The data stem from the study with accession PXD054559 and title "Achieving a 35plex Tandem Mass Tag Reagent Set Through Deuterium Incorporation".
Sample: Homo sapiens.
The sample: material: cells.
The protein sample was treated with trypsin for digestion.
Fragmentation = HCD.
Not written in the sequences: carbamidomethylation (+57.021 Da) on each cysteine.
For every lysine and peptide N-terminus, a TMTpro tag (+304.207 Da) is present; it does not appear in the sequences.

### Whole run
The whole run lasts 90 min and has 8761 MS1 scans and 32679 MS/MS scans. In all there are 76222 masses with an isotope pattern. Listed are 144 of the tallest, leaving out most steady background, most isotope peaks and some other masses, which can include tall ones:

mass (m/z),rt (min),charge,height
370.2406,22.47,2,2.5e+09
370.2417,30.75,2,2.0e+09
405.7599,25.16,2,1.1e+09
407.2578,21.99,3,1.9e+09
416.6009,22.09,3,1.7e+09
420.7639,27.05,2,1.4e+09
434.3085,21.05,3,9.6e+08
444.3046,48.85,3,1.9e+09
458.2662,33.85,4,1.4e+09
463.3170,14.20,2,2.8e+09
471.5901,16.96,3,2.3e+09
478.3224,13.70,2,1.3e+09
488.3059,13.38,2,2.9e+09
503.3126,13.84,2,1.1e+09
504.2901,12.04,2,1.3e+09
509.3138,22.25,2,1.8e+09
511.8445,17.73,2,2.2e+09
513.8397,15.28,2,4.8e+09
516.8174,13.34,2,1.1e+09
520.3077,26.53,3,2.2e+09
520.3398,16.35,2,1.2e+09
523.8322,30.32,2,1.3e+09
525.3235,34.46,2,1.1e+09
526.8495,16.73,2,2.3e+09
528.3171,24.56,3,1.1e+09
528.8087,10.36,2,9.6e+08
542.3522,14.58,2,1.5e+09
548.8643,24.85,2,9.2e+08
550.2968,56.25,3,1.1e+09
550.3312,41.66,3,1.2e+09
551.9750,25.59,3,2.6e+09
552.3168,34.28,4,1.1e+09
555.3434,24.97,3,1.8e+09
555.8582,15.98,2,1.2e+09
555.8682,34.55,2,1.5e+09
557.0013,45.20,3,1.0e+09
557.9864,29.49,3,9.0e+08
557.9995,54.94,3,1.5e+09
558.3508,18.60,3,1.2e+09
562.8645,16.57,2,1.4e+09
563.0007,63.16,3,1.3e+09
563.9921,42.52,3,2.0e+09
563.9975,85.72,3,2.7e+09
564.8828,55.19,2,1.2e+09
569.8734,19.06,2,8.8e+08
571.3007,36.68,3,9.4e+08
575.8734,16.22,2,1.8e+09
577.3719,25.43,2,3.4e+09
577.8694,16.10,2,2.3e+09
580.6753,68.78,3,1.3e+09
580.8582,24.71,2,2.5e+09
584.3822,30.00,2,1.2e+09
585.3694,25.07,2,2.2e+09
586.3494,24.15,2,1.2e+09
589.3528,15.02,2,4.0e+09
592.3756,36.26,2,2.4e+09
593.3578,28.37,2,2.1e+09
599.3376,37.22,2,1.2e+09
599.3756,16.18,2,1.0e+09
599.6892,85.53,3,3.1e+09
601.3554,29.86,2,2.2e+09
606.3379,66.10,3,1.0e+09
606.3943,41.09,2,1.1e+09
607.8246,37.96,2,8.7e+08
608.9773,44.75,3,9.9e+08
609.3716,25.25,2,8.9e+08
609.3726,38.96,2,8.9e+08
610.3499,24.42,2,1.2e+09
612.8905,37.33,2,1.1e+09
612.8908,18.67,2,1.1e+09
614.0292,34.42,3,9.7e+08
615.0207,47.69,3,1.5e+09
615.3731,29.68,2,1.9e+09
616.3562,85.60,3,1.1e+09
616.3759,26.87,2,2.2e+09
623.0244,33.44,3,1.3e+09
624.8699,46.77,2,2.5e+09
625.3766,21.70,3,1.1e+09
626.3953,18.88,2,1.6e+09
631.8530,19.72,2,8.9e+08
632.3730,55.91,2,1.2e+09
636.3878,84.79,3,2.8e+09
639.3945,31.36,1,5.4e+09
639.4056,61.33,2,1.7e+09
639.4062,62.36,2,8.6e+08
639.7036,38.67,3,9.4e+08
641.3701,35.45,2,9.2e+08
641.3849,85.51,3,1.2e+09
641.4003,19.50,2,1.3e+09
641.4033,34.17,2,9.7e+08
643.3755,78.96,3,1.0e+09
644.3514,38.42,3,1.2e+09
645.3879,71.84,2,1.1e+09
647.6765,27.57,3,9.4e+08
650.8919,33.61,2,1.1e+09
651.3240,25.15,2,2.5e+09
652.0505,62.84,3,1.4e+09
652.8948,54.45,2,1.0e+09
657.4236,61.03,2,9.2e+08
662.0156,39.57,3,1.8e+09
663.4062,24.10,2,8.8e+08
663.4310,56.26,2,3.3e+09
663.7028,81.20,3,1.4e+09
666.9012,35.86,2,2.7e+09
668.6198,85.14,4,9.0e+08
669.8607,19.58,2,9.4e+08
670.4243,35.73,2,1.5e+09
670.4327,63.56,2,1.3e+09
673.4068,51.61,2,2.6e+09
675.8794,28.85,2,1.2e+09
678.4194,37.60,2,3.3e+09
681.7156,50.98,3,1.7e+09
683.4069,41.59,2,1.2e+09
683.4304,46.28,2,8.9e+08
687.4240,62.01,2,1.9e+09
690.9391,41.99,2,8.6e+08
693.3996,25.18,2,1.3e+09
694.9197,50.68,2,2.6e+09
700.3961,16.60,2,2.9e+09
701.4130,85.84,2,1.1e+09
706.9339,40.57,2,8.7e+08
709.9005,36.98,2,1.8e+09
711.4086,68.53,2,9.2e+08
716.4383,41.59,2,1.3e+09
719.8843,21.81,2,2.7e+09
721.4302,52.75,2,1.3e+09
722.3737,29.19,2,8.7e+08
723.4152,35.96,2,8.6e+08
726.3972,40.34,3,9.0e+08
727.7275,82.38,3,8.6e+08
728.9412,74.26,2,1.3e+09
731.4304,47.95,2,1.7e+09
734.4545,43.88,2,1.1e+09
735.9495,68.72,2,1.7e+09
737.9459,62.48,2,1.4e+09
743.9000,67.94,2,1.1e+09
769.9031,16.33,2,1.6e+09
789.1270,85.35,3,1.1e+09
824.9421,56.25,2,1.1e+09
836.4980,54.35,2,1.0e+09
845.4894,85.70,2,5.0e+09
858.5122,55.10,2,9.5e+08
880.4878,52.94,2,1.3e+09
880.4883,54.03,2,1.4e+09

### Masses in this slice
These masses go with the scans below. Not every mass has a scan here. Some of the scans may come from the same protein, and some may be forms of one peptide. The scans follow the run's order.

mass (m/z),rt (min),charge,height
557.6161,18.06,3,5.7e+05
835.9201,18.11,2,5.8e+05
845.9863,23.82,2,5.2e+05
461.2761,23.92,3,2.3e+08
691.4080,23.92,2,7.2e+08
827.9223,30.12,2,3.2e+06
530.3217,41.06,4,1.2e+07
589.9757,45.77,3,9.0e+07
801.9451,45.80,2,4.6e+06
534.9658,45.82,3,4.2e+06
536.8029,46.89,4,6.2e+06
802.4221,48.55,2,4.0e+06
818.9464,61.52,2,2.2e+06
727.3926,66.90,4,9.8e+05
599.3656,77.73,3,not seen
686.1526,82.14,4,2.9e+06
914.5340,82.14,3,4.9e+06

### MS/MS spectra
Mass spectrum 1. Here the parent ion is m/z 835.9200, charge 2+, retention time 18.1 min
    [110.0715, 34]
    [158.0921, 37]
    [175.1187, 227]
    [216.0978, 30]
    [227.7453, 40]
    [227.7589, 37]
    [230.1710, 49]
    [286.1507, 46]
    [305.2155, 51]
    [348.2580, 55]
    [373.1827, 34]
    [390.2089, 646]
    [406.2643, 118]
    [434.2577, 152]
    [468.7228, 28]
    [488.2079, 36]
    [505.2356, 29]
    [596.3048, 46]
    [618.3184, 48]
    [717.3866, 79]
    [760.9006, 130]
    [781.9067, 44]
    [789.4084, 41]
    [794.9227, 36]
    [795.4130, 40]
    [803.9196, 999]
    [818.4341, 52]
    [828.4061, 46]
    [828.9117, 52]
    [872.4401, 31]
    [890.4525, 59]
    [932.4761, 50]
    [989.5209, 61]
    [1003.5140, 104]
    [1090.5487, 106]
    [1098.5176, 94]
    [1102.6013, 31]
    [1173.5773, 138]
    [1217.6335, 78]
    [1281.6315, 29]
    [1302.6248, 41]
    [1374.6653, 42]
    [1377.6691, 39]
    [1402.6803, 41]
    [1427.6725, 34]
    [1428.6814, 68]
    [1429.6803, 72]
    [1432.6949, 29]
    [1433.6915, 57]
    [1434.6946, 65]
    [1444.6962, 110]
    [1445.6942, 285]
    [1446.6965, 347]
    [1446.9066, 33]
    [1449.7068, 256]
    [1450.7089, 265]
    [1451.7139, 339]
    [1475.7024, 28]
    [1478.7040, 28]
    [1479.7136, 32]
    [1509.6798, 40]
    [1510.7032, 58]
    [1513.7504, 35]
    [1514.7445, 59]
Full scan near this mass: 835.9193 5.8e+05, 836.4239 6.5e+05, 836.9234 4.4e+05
Potential peptides:
1) EM[Oxidation]SANTVLDSQR (confidence 0.99)
Marked peaks:
ion	m/z
y1-NH3	158.0921
y1	175.1187
y2-NH3	286.1507
whole tag	305.2155
y3-NH3	373.1827
y3	390.2089
a1	406.2643
b1	434.2577
y4-NH3	488.2079
y4	505.2356
y5	618.3184
y6	717.3866
b5-CH4SO	789.4084
prec-CH4SO++	803.9196
y7	818.4341
b6-CH4SO	890.4525
y8	932.4761
b7-CH4SO	989.5209
y9	1003.5140
y10	1090.5487
b8-CH4SO	1102.6013
y11-CH4SO	1173.5773
b9-CH4SO	1217.6335
b9	1281.6315
b11-H2O	1478.7040
b11-H2O isotope	1479.7136

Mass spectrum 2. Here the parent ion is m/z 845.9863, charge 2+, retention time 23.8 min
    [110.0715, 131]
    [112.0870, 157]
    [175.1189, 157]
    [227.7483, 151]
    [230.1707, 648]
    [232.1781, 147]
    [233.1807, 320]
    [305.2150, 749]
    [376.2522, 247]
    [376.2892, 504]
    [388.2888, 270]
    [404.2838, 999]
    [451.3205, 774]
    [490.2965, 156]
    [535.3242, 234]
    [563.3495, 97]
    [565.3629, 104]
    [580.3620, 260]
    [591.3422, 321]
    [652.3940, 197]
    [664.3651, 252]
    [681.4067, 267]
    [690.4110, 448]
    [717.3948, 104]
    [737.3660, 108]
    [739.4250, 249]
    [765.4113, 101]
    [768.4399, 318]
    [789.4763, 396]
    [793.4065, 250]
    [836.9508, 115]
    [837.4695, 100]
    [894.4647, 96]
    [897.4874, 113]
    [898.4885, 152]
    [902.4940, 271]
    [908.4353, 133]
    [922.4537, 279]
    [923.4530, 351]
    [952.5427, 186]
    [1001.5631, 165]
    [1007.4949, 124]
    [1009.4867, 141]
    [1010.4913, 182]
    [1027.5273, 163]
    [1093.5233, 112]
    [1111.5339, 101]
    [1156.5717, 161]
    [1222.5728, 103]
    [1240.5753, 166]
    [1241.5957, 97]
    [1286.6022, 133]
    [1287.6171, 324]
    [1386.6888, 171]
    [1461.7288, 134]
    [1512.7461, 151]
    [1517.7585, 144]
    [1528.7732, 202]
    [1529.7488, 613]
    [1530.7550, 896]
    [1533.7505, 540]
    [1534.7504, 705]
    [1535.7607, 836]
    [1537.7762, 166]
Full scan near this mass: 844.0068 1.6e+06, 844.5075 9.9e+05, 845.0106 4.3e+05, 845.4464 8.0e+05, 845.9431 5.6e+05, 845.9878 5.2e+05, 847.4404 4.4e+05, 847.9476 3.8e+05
Potential peptides:
1) ANTVVYSSNK (confidence 0.99)
Marked peaks:
ion	m/z
whole tag	305.2150
b1	376.2522
y1	451.3205
b2	490.2965
a3	563.3495
y2	565.3629
b3	591.3422
y3	652.3940
b4	690.4110
y4	739.4250
b5	789.4763
prec-NH3++	837.4695
y5	902.4940
b6	952.5427
y6	1001.5631

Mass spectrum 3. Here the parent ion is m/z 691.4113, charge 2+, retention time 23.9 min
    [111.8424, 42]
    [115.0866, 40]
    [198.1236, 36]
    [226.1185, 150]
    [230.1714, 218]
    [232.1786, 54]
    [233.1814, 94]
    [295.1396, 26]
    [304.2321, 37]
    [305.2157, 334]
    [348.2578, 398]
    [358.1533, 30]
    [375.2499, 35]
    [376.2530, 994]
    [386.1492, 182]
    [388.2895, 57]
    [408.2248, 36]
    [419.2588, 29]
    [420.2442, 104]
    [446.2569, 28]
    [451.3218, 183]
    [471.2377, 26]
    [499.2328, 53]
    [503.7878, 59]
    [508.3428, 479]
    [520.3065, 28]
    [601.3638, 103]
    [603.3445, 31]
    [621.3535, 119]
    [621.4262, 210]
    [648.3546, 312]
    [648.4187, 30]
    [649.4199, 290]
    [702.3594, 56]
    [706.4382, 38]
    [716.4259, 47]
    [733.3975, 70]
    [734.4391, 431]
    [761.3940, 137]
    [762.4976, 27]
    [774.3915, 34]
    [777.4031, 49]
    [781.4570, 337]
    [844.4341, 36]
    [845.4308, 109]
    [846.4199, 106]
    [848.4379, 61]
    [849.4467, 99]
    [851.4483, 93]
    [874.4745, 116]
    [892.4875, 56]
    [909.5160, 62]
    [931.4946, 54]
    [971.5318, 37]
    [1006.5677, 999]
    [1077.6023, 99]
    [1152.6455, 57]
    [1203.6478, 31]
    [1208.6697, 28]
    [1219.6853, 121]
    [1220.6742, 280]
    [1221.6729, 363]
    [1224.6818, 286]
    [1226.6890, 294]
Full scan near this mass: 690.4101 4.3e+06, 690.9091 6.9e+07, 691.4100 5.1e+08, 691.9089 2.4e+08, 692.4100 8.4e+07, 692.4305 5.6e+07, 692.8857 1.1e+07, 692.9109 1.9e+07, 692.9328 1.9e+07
Potential peptides:
1) APQCLGK (confidence 0.99)
Marked peaks:
ion	m/z
int PQ-CO	198.1236
int PQ	226.1185
whole tag	305.2157
a1	348.2578
b1	376.2530
int PQC	386.1492
y1	451.3218
int PQCL	499.2328
y6++	503.7878
y2	508.3428
b3	601.3638
y3	621.4262
a4	733.3975
b4	761.3940
y4	781.4570
b5	874.4745
y5-NH3	892.4875
y5	909.5160
b6	931.4946
y6	1006.5677

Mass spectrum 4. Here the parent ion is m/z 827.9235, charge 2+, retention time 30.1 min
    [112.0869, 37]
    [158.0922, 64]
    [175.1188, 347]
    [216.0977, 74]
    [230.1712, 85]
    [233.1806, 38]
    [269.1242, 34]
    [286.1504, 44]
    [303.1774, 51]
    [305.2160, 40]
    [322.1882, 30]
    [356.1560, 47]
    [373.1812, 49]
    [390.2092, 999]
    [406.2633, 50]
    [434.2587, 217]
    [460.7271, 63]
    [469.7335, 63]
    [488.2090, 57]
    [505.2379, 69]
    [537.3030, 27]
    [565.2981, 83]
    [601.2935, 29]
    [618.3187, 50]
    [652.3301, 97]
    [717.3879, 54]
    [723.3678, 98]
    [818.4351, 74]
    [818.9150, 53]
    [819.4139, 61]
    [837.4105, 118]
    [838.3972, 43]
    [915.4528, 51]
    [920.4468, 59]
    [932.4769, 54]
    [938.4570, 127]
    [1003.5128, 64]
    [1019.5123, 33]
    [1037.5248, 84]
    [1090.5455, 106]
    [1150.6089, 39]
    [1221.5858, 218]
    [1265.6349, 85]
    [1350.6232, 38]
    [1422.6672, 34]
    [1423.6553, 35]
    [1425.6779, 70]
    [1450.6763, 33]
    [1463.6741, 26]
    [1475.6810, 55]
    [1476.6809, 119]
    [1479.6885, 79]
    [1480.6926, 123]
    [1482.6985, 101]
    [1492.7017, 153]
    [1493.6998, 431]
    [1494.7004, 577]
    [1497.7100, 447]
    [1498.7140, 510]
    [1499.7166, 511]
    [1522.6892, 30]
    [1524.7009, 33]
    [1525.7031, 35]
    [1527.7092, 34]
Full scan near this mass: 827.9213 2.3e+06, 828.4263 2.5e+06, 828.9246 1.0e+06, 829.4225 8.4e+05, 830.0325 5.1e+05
Relative to scan 1, the neutral mass is about 15.99 Da lighter. Recurring here: scan 1's y3, y4, y5, y6, y7, y8, y9 and y10. Moved by the same mass: scan 1's b9 to 1265.6349.
Potential peptides:
1) EMSANTVLDSQR (confidence 0.99)
Marked peaks:
ion	m/z
R-NH3 immonium	112.0869
y1-NH3	158.0922
y1	175.1188
int NT	216.0977
y2-NH3	286.1504
y2	303.1774
whole tag	305.2160
y3-NH3	373.1812
y3	390.2092
a1	406.2633
b1	434.2587
y4-NH3	488.2090
y4	505.2379
a2	537.3030
b2	565.2981
y5-NH3	601.2935
y5	618.3187
b3	652.3301
y6	717.3879
b4	723.3678
y7	818.4351
prec-H2O++	818.9150
prec-NH3++	819.4139
b5	837.4105
y8-NH3	915.4528
b6-H2O	920.4468
y8	932.4769
b6	938.4570
y9	1003.5128
b7-H2O	1019.5123
b7	1037.5248
y10	1090.5455
b8	1150.6089
y11	1221.5858
b9	1265.6349

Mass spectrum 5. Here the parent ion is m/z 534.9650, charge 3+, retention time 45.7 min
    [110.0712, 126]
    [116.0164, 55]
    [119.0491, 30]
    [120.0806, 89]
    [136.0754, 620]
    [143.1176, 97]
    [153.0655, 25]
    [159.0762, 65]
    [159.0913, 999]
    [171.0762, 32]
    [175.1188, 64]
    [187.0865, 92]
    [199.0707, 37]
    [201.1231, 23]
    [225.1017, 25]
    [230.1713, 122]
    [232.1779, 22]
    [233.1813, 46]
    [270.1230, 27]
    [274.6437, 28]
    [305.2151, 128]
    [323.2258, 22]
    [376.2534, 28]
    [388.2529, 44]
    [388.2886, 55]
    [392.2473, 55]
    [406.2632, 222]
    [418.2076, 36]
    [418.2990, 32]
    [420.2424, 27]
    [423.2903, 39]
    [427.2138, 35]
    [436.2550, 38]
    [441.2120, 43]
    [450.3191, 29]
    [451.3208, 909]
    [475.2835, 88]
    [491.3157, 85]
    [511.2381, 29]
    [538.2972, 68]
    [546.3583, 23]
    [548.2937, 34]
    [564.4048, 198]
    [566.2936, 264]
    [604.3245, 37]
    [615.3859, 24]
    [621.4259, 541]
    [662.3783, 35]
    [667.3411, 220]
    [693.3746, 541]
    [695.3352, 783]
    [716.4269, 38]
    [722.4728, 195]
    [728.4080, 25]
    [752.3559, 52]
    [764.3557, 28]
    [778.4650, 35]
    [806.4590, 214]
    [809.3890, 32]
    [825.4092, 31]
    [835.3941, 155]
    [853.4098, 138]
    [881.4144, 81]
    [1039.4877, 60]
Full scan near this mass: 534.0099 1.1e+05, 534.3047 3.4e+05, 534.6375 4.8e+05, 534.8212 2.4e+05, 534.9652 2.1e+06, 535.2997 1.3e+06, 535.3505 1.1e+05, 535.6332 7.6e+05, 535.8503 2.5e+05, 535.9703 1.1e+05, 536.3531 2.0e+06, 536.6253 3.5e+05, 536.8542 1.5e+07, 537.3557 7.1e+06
Potential peptides:
1) TCEWTGLK (confidence 0.99)
Marked peaks:
ion	m/z
int TG	159.0762
W immonium	159.0913
whole tag	305.2151
b1	406.2632
y1	451.3208
a2	538.2972
y2	564.4048
b2	566.2936
y3	621.4259
a3	667.3411
b3	695.3352
y4	722.4728
b4	881.4144
b6	1039.4877

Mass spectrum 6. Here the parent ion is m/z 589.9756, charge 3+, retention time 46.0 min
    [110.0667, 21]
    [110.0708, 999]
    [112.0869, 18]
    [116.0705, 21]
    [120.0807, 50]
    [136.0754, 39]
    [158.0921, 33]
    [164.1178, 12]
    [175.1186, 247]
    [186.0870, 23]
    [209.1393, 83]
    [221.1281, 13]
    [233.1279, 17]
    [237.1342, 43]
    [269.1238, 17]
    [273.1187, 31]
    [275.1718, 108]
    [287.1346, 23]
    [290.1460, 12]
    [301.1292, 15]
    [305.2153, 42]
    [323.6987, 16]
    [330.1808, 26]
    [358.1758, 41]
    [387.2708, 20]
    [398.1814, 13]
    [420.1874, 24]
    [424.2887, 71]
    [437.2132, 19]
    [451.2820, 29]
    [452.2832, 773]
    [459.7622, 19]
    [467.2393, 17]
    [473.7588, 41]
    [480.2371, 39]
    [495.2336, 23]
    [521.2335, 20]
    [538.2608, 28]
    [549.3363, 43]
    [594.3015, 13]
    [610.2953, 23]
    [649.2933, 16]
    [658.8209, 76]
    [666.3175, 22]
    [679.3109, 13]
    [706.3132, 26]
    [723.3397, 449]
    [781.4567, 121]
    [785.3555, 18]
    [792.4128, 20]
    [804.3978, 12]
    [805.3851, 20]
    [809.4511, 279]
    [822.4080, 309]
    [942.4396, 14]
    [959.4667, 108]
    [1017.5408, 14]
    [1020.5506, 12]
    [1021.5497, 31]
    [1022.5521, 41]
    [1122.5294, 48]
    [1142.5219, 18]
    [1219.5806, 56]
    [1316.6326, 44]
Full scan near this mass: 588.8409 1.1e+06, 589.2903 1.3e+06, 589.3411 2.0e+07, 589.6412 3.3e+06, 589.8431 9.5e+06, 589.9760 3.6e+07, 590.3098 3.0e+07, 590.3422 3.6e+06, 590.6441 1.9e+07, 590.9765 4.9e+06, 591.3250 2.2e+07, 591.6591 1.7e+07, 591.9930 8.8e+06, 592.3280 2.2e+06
Potential peptides:
1) FPPYHVGQTFDR (confidence 0.99)
Marked peaks:
ion	m/z
H immonium	110.0708
R-NH3 immonium	112.0869
F immonium	120.0807
Y immonium	136.0754
y1-NH3	158.0921
y1	175.1186
int GQ	186.0870
int HV-CO	209.1393
int HV	237.1342
int GQT-H2O	269.1238
y2-NH3	273.1187
int GQT	287.1346
y2	290.1460
int YH	301.1292
whole tag	305.2153
int PPY	358.1758
int PYH	398.1814
y3-NH3	420.1874
a1	424.2887
y3	437.2132
b1	452.2832
b5++	473.7588
y8++	480.2371
int PPYH	495.2336
y4-NH3	521.2335
y4	538.2608
b2	549.3363
int PPYHV	594.3015
y10++	610.2953
y5-NH3	649.2933
y11++	658.8209
y5	666.3175
y6-NH3	706.3132
y6	723.3397
a4	781.4567
y7-H2O	804.3978
y7-NH3	805.3851
b4	809.4511
y7	822.4080
y8-NH3	942.4396
y8	959.4667
y9	1122.5294
y10	1219.5806
y11	1316.6326

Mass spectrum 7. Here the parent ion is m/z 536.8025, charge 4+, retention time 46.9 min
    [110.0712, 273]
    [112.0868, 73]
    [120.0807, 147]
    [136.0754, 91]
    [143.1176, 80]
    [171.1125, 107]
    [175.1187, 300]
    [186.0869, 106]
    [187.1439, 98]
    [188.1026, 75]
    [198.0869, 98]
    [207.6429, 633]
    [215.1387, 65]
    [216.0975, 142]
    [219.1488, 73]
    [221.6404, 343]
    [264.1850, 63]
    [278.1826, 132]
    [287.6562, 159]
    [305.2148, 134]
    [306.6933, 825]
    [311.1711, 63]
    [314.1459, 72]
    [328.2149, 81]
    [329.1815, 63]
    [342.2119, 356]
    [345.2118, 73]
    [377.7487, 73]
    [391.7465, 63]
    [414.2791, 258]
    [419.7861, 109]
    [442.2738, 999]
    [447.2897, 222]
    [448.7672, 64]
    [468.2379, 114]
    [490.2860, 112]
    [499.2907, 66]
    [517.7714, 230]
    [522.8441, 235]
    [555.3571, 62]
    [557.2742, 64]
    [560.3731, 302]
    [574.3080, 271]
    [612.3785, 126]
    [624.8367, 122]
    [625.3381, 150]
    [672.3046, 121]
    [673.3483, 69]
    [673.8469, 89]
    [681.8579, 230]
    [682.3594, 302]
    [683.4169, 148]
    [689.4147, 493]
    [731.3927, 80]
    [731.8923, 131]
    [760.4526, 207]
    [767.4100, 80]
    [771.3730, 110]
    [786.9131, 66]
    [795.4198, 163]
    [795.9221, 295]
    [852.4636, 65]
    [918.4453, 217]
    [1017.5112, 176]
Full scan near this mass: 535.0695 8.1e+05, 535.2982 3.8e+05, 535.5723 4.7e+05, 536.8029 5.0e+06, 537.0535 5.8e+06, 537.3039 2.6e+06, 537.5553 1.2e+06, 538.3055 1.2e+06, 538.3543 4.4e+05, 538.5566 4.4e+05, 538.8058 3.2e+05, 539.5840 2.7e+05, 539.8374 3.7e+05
Potential peptides:
1) HLGAVNTIVFVDENRR (confidence 0.99)
Marked peaks:
ion	m/z
H immonium	110.0712
R-NH3 immonium	112.0868
F immonium	120.0807
int LG-CO	143.1176
int LG	171.1125
y1	175.1187
int TI-CO	187.1439
int NT-CO	188.1026
int NT-H2O	198.0869
int TI	215.1387
int NT	216.0975
b1++	221.6404
b2++	278.1826
y4++	287.6562
whole tag	305.2148
b3++	306.6933
int NTI-H2O	311.1711
int NTI	329.1815
b4++	342.2119
b5++	391.7465
a1	414.2791
b1	442.2738
b6++	448.7672
y7++	468.2379
b7-H2O++	490.2860
b7++	499.2907
y8++	517.7714
b2	555.3571
y4-NH3	557.2742
y4	574.3080
b3	612.3785
y10++	624.8367
y10++ isotope	625.3381
y5-NH3	672.3046
y11-NH3++	673.3483
y11-NH3++ isotope	673.8469
y11++	681.8579
y11++ isotope	682.3594
b4	683.4169
y12++	731.3927
y12++ isotope	731.8923
y6-NH3	771.3730
y14-NH3++	786.9131
y14++	795.4198
y14++ isotope	795.9221
y7-NH3	918.4453
y8-NH3	1017.5112

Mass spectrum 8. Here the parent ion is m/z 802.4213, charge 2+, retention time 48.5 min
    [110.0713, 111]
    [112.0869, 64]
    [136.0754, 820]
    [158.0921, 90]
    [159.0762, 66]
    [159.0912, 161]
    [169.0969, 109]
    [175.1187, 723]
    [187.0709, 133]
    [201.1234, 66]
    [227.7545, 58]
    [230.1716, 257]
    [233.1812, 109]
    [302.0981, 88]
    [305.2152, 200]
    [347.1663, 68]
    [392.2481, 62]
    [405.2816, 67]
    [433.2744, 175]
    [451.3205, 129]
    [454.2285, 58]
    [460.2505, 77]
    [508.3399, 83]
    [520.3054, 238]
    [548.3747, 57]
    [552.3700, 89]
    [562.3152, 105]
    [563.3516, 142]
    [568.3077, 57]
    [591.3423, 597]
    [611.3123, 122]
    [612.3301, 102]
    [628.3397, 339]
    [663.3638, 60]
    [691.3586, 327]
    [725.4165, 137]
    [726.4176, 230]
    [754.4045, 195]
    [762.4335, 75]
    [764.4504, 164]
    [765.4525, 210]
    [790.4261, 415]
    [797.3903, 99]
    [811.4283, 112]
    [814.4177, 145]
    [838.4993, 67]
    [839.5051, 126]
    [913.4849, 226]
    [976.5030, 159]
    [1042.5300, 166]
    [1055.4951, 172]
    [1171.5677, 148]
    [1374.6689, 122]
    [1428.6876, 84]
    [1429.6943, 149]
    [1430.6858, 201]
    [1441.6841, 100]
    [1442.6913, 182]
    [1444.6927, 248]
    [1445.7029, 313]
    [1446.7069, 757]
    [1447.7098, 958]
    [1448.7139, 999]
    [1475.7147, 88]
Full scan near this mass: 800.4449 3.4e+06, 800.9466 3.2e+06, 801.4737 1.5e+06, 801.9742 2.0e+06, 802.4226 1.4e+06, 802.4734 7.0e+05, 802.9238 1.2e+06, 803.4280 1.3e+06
Potential peptides:
1) QEEVWPALGDR (confidence 0.99)
Marked peaks:
ion	m/z
R-NH3 immonium	112.0869
y1-NH3	158.0921
W immonium	159.0912
y1	175.1187
whole tag	305.2152
y3	347.1663
a1	405.2816
b1	433.2744
int PALGD	454.2285
y4	460.2505
b2	562.3152
y6-NH3	611.3123
y6	628.3397
a3	663.3638
b3	691.3586
a4	762.4335
b4	790.4261
y7-NH3	797.3903
y7	814.4177
y8	913.4849
b5	976.5030
y9	1042.5300
y10	1171.5677

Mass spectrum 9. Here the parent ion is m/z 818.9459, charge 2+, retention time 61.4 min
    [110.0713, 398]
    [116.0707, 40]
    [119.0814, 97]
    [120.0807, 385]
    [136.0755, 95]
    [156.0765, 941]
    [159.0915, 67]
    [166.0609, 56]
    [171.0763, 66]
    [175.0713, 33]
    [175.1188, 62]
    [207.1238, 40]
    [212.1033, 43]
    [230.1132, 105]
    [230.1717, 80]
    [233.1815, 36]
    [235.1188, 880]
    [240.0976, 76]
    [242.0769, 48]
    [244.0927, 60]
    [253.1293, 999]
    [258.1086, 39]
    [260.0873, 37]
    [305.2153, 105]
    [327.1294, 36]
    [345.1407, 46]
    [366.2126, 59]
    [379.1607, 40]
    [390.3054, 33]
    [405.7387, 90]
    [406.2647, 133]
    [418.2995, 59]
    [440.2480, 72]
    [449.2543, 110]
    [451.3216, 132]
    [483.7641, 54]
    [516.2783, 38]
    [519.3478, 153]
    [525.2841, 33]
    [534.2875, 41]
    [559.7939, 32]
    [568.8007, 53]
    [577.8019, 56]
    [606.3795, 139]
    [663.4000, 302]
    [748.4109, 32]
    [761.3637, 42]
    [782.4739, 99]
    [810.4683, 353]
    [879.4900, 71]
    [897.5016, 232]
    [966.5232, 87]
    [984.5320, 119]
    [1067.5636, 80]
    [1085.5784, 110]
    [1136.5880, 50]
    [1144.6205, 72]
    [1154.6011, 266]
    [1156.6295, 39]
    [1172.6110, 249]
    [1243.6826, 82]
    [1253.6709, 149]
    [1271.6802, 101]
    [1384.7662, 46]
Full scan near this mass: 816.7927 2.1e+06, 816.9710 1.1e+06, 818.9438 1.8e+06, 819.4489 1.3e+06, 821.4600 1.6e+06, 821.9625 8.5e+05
Potential peptides:
1) TLSGFSSTSVLPH (confidence 0.99)
Marked peaks:
ion	m/z
H immonium	110.0713
F immonium	120.0807
y1	156.0765
int SS	175.0713
y2-H2O	235.1188
y2	253.1293
whole tag	305.2153
y3	366.2126
int SGFS	379.1607
b1	406.2647
b2	519.3478
b3	606.3795
b4	663.4000
a5	782.4739
b5	810.4683
b6-H2O	879.4900
b6	897.5016
b7-H2O	966.5232
b7	984.5320
b8-H2O	1067.5636
b8	1085.5784
a9	1144.6205
b9-H2O	1154.6011
b9	1172.6110
a10	1243.6826
b10-H2O	1253.6709
b10	1271.6802
b11	1384.7662

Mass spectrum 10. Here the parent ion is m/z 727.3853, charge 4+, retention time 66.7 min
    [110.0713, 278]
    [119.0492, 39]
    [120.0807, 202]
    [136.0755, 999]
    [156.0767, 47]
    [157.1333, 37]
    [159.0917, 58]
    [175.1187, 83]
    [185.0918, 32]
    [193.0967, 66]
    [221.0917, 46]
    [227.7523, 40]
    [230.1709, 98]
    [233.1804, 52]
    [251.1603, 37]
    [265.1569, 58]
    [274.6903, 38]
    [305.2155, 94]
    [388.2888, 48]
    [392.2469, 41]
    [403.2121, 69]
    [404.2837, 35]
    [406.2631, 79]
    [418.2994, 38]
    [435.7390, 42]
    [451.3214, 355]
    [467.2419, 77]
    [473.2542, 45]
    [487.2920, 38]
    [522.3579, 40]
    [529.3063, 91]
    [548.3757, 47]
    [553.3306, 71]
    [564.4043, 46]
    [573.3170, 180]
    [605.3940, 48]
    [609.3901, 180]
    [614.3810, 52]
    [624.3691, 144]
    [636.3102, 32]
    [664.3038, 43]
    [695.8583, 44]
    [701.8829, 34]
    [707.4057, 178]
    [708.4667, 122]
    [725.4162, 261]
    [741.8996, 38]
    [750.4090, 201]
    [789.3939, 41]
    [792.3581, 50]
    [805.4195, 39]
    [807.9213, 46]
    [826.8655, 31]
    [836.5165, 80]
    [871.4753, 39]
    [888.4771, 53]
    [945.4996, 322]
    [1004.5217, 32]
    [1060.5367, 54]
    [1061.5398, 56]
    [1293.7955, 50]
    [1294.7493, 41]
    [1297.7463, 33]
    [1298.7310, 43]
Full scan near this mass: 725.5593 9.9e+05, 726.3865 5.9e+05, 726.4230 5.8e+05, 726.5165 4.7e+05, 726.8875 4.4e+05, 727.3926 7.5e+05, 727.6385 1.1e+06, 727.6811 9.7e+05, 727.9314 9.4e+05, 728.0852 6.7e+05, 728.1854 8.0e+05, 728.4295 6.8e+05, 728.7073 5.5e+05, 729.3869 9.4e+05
Potential peptides:
1) TFATYGYALDPSLDNHQVSAK (confidence 0.99)
Marked peaks:
ion	m/z
H immonium	110.0713
F immonium	120.0807
Y immonium	136.0755
int PS	185.0918
int YG-CO	193.0967
int YG	221.0917
whole tag	305.2155
b1	406.2631
y1	451.3214
y6++	487.2920
y2	522.3579
b2	553.3306
y3	609.3901
b3	624.3691
int PSLDNH	664.3038
y10++	701.8829
b4-H2O	707.4057
b4	725.4162
y11-NH3++	741.8996
y11++	750.4090
y12++	807.9213
y5	836.5165
b5	888.4771
b6	945.4996

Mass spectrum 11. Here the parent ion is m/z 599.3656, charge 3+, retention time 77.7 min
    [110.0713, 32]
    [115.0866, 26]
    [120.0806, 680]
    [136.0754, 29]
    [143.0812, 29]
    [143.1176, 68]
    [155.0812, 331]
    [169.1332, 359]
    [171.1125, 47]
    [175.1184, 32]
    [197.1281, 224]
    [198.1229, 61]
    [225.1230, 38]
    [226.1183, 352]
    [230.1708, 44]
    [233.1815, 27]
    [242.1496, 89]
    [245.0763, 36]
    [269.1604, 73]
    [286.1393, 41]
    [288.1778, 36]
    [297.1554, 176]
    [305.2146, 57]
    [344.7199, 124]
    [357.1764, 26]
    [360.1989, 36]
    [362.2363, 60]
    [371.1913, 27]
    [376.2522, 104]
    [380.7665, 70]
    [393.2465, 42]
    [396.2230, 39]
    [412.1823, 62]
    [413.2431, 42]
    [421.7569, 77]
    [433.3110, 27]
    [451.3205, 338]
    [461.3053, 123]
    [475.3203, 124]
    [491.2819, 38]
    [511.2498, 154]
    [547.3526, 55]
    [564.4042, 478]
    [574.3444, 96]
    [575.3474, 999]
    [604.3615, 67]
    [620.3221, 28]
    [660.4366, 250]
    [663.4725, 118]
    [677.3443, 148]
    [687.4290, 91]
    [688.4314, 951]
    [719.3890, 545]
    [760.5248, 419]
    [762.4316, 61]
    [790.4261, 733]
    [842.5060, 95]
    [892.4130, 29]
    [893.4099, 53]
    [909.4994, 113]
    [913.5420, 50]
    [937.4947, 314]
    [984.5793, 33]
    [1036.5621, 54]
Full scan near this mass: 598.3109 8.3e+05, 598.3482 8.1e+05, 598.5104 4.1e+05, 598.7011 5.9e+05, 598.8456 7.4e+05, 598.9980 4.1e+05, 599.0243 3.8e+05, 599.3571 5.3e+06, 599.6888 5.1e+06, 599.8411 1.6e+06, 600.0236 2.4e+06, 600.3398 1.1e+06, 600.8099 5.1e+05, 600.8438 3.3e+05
Potential peptides:
1) AVEDAFVPVIK (confidence 0.99)
Marked peaks:
ion	m/z
F immonium	120.0806
whole tag	305.2146
b1	376.2522
y4++	380.7665
y1-H2O	433.3110
y1	451.3205
b2	475.3203
y2	564.4042
b3	604.3615
y3	663.4725
b4	719.3890
y4	760.5248
a5	762.4316
b5	790.4261
a6	909.4994
b6	937.4947
b7	1036.5621

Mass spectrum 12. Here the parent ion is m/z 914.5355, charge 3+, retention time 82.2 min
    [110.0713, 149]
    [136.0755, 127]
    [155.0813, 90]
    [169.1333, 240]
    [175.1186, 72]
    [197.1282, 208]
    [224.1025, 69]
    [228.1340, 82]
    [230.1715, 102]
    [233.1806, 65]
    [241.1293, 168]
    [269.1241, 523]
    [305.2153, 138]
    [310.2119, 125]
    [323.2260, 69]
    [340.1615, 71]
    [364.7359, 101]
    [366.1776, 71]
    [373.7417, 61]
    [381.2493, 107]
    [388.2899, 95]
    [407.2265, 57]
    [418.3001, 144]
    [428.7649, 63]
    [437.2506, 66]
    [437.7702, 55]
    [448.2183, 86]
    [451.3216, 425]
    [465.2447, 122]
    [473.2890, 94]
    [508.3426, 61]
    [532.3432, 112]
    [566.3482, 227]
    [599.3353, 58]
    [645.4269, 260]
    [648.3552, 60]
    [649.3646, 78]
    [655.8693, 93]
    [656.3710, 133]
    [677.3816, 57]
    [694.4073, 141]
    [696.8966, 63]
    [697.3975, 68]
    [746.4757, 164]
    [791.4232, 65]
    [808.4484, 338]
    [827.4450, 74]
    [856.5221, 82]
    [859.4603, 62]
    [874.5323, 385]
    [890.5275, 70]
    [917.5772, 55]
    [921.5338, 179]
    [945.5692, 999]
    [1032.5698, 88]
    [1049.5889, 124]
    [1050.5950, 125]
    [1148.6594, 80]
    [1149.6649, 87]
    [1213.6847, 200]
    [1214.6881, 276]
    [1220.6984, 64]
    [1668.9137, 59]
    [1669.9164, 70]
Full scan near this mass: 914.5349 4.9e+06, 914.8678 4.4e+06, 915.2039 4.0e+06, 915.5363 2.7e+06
Potential peptides:
1) LGGLTQAPGNPVLAVQINQDK (confidence 0.99)
Marked peaks:
ion	m/z
int PG	155.0813
int PV-CO	169.1333
int PV	197.1282
int VQ	228.1340
int PGN	269.1241
whole tag	305.2153
int PVL	310.2119
int APGN	340.1615
int PGNP	366.1776
int PVLA	381.2493
b1	418.3001
y1	451.3216
int PGNPV	465.2447
b3	532.3432
y2	566.3482
b4	645.4269
y3-NH3	677.3816
y3	694.4073
b5	746.4757
y4-NH3	791.4232
y4	808.4484
b6-H2O	856.5221
b6	874.5323
a7	917.5772
y5	921.5338
b7	945.5692
y6-NH3	1032.5698
y6	1049.5889
y6 isotope	1050.5950
y7	1148.6594
y7 isotope	1149.6649
b10	1213.6847
b10 isotope	1214.6881

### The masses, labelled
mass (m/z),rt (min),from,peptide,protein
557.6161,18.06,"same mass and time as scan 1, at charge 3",EM[Oxidation]SANTVLDSQR,PAPOLG
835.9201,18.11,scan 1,EM[Oxidation]SANTVLDSQR,PAPOLG
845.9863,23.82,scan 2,ANTVVYSSNK,WDR82
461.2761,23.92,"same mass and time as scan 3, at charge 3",APQCLGK,HNRNPU
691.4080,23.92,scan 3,APQCLGK,HNRNPU
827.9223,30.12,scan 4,EMSANTVLDSQR,PAPOLG
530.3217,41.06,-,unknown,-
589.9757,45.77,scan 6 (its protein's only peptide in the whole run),FPPYHVGQTFDR,YBX3 (rests on one peptide)
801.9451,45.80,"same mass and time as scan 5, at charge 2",TCEWTGLK,WDR82
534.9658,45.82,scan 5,TCEWTGLK,WDR82
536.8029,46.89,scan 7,HLGAVNTIVFVDENRR,CDC40
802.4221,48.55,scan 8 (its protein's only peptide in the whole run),QEEVWPALGDR,HTT (rests on one peptide)
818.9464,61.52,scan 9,TLSGFSSTSVLPH,PRPF31
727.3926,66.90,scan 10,TFATYGYALDPSLDNHQVSAK,CDC40
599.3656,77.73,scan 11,AVEDAFVPVIK,PAPOLG
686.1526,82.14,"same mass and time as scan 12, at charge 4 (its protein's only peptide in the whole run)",LGGLTQAPGNPVLAVQINQDK,U2AF2 (rests on one peptide)
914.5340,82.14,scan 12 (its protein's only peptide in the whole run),LGGLTQAPGNPVLAVQINQDK,U2AF2 (rests on one peptide)

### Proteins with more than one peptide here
- Scans 1, 4 and 11: 2 peptides of Poly(A) polymerase gamma (PAPOLG, Q9BWT3). These scans cover residues 3-14 and 147-157 of its 736 residues.
- Scans 2 and 5: 2 peptides of WD repeat-containing protein 82 (WDR82, Q6UXN9). These scans cover residues 75-84 and 194-201 of its 313 residues.
- Scans 7 and 10: 2 peptides of Pre-mRNA-processing factor 17 (CDC40, O60508). These scans cover residues 131-151 and 417-432 of its 579 residues.